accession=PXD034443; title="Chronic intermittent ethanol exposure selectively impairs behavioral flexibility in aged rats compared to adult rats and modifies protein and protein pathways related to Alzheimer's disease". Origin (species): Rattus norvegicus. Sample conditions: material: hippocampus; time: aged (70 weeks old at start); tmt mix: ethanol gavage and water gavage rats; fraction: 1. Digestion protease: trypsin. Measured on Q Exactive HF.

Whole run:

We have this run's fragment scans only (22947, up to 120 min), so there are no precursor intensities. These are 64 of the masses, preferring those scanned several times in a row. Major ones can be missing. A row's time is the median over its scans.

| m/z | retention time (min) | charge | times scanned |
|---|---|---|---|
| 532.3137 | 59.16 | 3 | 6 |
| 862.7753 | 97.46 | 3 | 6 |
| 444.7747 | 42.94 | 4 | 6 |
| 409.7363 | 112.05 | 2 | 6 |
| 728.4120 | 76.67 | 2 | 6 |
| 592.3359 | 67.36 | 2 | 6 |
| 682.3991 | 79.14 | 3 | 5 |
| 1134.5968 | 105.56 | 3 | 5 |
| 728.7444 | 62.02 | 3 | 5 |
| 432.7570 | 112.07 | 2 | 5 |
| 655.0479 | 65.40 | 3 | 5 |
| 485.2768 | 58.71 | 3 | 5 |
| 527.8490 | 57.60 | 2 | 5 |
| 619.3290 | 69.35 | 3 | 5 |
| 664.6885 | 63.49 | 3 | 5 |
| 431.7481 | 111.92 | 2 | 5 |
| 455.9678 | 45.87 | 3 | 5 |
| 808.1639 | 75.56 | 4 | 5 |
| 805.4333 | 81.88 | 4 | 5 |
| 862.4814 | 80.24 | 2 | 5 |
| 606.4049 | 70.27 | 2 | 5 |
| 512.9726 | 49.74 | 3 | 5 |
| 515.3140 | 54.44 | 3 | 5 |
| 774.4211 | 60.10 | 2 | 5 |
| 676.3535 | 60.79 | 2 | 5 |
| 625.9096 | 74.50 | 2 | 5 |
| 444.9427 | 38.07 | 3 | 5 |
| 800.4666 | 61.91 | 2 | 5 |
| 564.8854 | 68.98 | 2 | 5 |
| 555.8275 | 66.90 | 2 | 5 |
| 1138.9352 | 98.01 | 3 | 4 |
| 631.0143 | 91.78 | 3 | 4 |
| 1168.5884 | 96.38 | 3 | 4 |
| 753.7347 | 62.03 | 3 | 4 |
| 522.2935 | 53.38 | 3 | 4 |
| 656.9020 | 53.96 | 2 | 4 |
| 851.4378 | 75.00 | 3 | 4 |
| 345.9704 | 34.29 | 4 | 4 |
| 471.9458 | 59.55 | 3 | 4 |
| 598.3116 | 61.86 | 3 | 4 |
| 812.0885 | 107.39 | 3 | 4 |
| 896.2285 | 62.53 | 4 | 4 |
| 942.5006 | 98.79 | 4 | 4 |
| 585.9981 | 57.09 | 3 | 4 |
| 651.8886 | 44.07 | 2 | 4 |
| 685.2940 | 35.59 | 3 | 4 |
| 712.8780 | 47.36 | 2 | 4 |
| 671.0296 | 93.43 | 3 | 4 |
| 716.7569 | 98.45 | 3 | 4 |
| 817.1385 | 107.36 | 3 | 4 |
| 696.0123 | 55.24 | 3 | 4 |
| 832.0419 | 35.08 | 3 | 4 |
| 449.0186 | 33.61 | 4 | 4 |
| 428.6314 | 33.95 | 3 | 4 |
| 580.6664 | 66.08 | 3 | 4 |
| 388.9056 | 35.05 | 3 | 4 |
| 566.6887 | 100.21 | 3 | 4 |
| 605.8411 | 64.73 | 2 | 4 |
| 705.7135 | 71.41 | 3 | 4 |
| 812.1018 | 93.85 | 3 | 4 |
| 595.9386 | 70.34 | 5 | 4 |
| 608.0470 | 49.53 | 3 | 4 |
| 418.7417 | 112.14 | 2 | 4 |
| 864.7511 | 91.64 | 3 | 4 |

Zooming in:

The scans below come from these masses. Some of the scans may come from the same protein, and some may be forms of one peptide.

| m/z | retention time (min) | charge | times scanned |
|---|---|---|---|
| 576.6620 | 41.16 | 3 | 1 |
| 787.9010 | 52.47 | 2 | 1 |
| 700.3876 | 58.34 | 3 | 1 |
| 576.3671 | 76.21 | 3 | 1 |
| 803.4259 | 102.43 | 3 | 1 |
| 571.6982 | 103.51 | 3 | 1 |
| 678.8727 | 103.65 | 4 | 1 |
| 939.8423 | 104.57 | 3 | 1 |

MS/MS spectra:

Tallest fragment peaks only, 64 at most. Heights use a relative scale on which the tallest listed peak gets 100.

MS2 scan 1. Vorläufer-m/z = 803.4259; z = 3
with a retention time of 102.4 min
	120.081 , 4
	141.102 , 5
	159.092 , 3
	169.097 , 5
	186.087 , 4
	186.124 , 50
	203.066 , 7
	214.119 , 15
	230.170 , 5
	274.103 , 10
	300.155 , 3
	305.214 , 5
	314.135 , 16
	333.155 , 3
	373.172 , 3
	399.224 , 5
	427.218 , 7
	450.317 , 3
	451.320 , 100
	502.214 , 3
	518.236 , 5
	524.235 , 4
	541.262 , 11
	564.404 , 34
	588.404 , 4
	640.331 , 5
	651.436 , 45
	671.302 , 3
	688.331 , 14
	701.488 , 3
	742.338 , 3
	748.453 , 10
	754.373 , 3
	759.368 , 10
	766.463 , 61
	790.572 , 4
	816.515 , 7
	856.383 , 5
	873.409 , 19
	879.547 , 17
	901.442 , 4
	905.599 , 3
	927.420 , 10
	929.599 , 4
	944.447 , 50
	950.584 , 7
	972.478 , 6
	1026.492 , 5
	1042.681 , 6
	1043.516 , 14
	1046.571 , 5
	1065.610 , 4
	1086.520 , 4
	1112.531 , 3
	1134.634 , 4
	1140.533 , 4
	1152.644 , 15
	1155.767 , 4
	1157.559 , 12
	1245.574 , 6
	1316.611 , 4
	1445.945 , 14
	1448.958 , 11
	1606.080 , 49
Candidate: NVPTDINFANAVSDALDSLK[+304.2071], confident
Peaks accounted for:
  451.320 y1
  564.404 y2
  651.436 y3
  766.463 y4
  879.547 y5
  950.584 y6
  1065.610 y7
  1152.644 y8
  214.119 b2
  640.331 b6
  754.373 b7
  901.442 b8
  972.478 b9
  1086.520 b10
  1157.559 b11
  748.453 y4-H2O
  1134.634 y8-H2O
  1140.533 b11-NH3
  186.124 a2
  186.087 internal AN
  203.066 internal SD
  274.103 internal SDA
  300.155 internal DAL
  314.135 internal PTD
  333.155 internal NFA
  373.172 internal AVSD
  427.218 internal PTDI
  541.262 internal PTDIN
  688.331 internal PTDINF
  120.081 F immonium
  305.214 intact tag

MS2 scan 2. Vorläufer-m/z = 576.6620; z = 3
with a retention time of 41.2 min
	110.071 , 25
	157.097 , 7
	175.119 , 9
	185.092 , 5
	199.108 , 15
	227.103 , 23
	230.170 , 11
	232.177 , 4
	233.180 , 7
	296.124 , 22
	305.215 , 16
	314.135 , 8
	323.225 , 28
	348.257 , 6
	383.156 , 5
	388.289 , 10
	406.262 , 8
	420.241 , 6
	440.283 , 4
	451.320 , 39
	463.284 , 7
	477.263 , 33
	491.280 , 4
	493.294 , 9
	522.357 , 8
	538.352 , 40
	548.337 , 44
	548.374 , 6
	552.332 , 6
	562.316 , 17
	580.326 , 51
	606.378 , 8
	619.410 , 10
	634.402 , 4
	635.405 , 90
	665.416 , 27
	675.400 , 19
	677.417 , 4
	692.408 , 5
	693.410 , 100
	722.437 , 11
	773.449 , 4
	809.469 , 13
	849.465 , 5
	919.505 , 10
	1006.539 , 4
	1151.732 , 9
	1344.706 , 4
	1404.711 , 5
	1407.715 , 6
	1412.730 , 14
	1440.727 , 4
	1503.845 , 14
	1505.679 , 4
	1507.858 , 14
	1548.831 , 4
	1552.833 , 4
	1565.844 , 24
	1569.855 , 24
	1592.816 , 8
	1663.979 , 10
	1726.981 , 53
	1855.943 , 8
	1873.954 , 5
Candidate: [+304.2071]-TSSLPESSPSK[+304.2071], confident
Peaks accounted for:
  451.320 y1
  538.352 y2
  635.405 y3
  722.437 y4
  809.469 y5
  406.262 b1
  493.294 b2
  580.326 b3
  693.410 b4
  919.505 b6
  1006.539 b7
  562.316 b3-H2O
  675.400 b4-H2O
  552.332 a3
  665.416 a4
  157.097 internal SP-CO
  185.092 internal SP
  199.108 internal PE-CO
  227.103 internal PE
  296.124 internal PES-H2O
  314.135 internal PES
  305.215 intact tag

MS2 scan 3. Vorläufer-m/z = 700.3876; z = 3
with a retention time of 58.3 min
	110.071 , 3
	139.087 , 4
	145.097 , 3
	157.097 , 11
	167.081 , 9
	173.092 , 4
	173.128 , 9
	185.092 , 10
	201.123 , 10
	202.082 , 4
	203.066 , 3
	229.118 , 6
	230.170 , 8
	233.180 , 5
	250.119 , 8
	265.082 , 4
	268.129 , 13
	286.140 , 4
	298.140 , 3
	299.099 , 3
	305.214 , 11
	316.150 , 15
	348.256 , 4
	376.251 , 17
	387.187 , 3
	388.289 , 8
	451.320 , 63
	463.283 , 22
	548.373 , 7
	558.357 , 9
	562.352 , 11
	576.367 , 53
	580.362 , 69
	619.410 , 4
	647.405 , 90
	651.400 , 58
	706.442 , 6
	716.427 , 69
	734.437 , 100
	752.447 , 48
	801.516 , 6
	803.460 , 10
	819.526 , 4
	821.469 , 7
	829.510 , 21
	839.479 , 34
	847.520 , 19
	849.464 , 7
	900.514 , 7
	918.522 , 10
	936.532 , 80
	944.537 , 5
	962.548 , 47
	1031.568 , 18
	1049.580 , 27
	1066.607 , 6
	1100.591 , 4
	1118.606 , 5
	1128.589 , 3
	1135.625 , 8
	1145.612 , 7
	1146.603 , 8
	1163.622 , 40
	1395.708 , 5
Candidate: [+304.2071]-ASLASLDSNPSTAEK[+304.2071], confident
Peaks accounted for:
  451.320 y1
  580.362 y2
  651.400 y3
  752.447 y4
  839.479 y5
  936.532 y6
  376.251 b1
  463.283 b2
  576.367 b3
  647.405 b4
  734.437 b5
  847.520 b6
  962.548 b7
  1049.580 b8
  1163.622 b9
  562.352 y2-H2O
  821.469 y5-H2O
  918.522 y6-H2O
  558.357 b3-H2O
  716.427 b5-H2O
  829.510 b6-H2O
  944.537 b7-H2O
  1031.568 b8-H2O
  1145.612 b9-H2O
  1146.603 b9-NH3
  348.256 a1
  548.373 a3
  619.410 a4
  706.442 a5
  819.526 a6
  1135.625 a9
  145.097 internal TA-CO
  157.097 internal PS-CO
  167.081 internal PS-H2O
  173.092 internal TA
  173.128 internal SL-CO
  185.092 internal PS
  201.123 internal SL
  202.082 internal SN
  203.066 internal DS
  229.118 internal LD
  268.129 internal PST-H2O
  286.140 internal PST
  298.140 internal SLD-H2O
  316.150 internal SLD
  387.187 internal ASLD
  305.214 intact tag

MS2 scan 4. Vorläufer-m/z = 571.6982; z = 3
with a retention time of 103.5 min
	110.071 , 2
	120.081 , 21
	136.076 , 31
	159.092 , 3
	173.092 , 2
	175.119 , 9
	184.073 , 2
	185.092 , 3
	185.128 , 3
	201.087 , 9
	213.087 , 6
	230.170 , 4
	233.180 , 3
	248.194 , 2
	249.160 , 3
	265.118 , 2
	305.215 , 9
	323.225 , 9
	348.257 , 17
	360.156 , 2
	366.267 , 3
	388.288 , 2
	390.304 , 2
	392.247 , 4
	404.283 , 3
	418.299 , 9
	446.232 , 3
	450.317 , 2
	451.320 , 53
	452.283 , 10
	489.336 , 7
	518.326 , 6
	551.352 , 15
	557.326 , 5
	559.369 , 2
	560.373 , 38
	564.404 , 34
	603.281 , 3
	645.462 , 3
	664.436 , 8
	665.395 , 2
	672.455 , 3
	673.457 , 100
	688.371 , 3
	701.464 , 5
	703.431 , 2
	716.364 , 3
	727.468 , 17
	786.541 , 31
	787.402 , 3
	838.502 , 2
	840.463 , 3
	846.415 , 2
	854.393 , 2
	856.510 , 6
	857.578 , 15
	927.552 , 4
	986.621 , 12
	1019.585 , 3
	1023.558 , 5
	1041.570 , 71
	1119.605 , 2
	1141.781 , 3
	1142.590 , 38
Candidate: [+304.2071]-IAALIAEYLK[+304.2071], confident
Peaks accounted for:
  451.320 y1
  564.404 y2
  727.468 y3
  856.510 y4
  927.552 y5
  418.299 b1
  489.336 b2
  560.373 b3
  673.457 b4
  786.541 b5
  857.578 b6
  986.621 b7
  838.502 y4-H2O
  390.304 a1
  645.462 a4
  173.092 internal AE-CO
  185.128 internal AL
  201.087 internal AE
  136.076 Y immonium
  305.215 intact tag

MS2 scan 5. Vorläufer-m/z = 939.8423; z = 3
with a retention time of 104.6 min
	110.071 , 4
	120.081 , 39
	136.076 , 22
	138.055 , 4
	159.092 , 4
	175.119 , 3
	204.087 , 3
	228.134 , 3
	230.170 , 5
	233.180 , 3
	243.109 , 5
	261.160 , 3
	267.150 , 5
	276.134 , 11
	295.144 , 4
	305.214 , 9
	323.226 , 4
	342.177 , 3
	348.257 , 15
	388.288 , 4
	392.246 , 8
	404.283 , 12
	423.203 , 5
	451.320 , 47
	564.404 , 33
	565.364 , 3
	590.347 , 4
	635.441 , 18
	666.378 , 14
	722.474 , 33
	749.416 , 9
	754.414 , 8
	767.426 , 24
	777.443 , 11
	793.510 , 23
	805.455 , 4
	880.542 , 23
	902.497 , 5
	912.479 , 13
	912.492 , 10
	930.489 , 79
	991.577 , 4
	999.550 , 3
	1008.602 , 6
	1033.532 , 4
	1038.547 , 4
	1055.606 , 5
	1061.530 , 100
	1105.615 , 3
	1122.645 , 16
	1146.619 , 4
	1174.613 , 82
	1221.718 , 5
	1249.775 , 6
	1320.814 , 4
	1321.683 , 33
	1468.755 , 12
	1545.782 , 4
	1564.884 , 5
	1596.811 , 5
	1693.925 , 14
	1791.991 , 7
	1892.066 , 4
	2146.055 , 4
Candidate: [+304.2071]-VFDTYMLFFQVNQSASALK[+304.2071], confident
Peaks accounted for:
  451.320 y1
  564.404 y2
  635.441 y3
  722.474 y4
  793.510 y5
  880.542 y6
  1008.602 y7
  1122.645 y8
  1221.718 y9
  404.283 b1
  666.378 b3
  767.426 b4
  930.489 b5
  1061.530 b6
  1174.613 b7
  1321.683 b8
  1468.755 b9
  1596.811 b10
  991.577 y7-NH3
  1105.615 y8-NH3
  749.416 b4-H2O
  912.479 b5-H2O
  902.497 a5
  1033.532 a6
  1146.619 a7
  228.134 internal QV
  243.109 internal NQ
  261.160 internal LF
  267.150 internal FF-CO
  276.134 internal FQ
  295.144 internal FF
  342.177 internal QVN
  423.203 internal FFQ
  120.081 F immonium
  136.076 Y immonium
  305.214 intact tag

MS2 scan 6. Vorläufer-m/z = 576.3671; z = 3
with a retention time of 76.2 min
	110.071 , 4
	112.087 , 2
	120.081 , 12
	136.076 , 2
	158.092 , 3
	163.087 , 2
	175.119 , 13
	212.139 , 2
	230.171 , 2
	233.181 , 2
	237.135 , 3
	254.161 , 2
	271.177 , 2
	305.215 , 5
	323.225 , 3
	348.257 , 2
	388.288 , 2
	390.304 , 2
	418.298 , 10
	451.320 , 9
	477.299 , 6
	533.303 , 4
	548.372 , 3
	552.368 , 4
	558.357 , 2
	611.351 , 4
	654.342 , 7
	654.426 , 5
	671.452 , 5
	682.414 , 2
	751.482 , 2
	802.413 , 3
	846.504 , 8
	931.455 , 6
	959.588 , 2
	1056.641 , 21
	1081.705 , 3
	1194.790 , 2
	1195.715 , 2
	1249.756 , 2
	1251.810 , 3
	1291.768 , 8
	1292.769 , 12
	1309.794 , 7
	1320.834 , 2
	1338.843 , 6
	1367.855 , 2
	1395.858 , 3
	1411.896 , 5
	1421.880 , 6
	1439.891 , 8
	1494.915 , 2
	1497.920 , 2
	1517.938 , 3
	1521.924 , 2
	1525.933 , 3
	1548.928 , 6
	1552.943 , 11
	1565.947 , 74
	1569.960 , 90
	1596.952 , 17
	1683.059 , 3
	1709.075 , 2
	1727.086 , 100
Candidate: [+304.2071]-IPRPLSLIGSTLR, confident
Peaks accounted for:
  175.119 y1
  533.303 y5
  846.504 y8
  959.588 y9
  1056.641 y10
  1309.794 y12
  418.298 b1
  671.452 b3
  1081.705 b7
  1194.790 b8
  1251.810 b9
  1338.843 b10
  1439.891 b11
  158.092 y1-NH3
  271.177 y2-NH3
  1195.715 y11-NH3
  1292.769 y12-NH3
  654.426 b3-NH3
  751.482 b4-NH3
  1320.834 b10-H2O
  1421.880 b11-H2O
  390.304 a1
  1411.896 a11
  1727.086 p
  112.087 R-NH3 immonium
  305.215 intact tag

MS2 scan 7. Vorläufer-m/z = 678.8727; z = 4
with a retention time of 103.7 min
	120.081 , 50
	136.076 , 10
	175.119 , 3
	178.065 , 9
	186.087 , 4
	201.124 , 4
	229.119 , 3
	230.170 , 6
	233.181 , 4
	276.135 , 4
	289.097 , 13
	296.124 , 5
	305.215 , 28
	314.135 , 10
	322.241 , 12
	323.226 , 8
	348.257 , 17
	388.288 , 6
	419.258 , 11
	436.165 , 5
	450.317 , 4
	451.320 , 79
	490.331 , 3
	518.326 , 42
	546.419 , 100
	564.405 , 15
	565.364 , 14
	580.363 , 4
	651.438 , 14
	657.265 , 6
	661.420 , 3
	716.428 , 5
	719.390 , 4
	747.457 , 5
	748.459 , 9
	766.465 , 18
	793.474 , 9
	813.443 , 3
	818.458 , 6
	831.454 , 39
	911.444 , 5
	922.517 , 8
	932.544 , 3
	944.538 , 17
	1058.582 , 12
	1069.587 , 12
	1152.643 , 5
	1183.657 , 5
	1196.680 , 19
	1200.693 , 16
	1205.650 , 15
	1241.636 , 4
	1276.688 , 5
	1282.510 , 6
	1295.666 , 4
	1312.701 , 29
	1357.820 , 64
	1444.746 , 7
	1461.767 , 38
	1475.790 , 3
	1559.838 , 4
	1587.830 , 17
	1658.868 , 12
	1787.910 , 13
Relative to scan 1, this peptide measures about 304.21 Da heavier. Recurring here: that scan's y1, y2, y3, y4 and y8. Shifted by that mass: that scan's b2 to 518.326, b6 to 944.538, b7 to 1058.582, b8 to 1205.650, b9 to 1276.688.
Candidate: [+304.2071]-NVPTDINFANAVSDALDSLK[+304.2071], confident
Peaks accounted for:
  451.320 y1
  564.405 y2
  651.438 y3
  766.465 y4
  1152.643 y8
  419.258 b1
  518.326 b2
  716.428 b4
  831.454 b5
  944.538 b6
  1058.582 b7
  1205.650 b8
  1276.688 b9
  1461.767 b11
  748.459 y4-H2O
  813.443 b5-H2O
  1444.746 b11-NH3
  490.331 a2
  186.087 internal AN
  201.124 internal SL
  229.119 internal DI
  296.124 internal PTD-H2O
  314.135 internal PTD
  120.081 F immonium
  305.215 intact tag

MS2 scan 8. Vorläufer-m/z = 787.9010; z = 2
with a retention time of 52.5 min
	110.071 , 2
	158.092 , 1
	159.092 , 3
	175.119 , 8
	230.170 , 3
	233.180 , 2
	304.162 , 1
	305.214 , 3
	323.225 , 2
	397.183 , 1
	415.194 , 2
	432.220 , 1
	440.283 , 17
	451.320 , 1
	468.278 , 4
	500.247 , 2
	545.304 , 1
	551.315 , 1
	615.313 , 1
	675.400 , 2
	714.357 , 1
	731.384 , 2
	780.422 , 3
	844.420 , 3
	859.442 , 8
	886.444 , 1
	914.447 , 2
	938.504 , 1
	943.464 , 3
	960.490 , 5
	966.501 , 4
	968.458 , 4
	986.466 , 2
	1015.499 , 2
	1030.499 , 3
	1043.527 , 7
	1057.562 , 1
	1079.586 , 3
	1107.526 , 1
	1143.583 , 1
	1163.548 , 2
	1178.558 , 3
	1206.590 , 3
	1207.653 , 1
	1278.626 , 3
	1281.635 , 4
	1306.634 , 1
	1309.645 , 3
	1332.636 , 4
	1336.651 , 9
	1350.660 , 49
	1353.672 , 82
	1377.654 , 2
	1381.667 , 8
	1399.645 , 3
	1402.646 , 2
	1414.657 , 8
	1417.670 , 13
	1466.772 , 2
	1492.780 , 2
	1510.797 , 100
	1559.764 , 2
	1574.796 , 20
Candidate: [+304.2071]-YM[+15.9949]TQWIQER, confident
Peaks accounted for:
  175.119 y1
  304.162 y2
  432.220 y3
  545.304 y4
  731.384 y5
  859.442 y6
  960.490 y7
  1107.526 y8
  468.278 b1
  615.313 b2
  844.420 b4
  1030.499 b5
  1143.583 b6
  158.092 y1-NH3
  415.194 y3-NH3
  714.357 y5-NH3
  943.464 y7-NH3
  1043.527 y8-CH4SO
  551.315 b2-CH4SO
  780.422 b4-CH4SO
  966.501 b5-CH4SO
  1079.586 b6-CH4SO
  440.283 a1
  1574.796 p
  159.092 W immonium
  305.214 intact tag

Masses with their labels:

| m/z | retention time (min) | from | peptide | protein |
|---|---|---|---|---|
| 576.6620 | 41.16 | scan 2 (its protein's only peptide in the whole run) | [+304.2071]-TSSLPESSPSK[+304.2071] | Lima1 (rests on one peptide) |
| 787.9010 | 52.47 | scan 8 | [+304.2071]-YM[+15.9949]TQWIQER | Enpp6 |
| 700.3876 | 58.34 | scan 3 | [+304.2071]-ASLASLDSNPSTAEK[+304.2071] | Dock10 |
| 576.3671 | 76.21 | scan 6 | [+304.2071]-IPRPLSLIGSTLR | Dock10 |
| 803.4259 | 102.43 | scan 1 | NVPTDINFANAVSDALDSLK[+304.2071] | Enpp6 |
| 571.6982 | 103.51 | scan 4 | [+304.2071]-IAALIAEYLK[+304.2071] | Dock10 |
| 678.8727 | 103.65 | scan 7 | [+304.2071]-NVPTDINFANAVSDALDSLK[+304.2071] | Enpp6 |
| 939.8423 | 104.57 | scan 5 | [+304.2071]-VFDTYMLFFQVNQSASALK[+304.2071] | Dock10 |

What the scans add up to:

- Scans 1, 7 and 8: 2 peptides of Glycerophosphocholine cholinephosphodiesterase ENPP6 (Enpp6, B0BND0). These scans cover residues 159-178 and 219-227 of its 440 residues.
- Scans 3, 4, 5 and 6: 4 peptides of Dedicator of cytokinesis 10 (Dock10, A0ABK0KZN9). These scans cover residues 1301-1315, 1326-1338, 1531-1549 and 1739-1748 of its 2209 residues.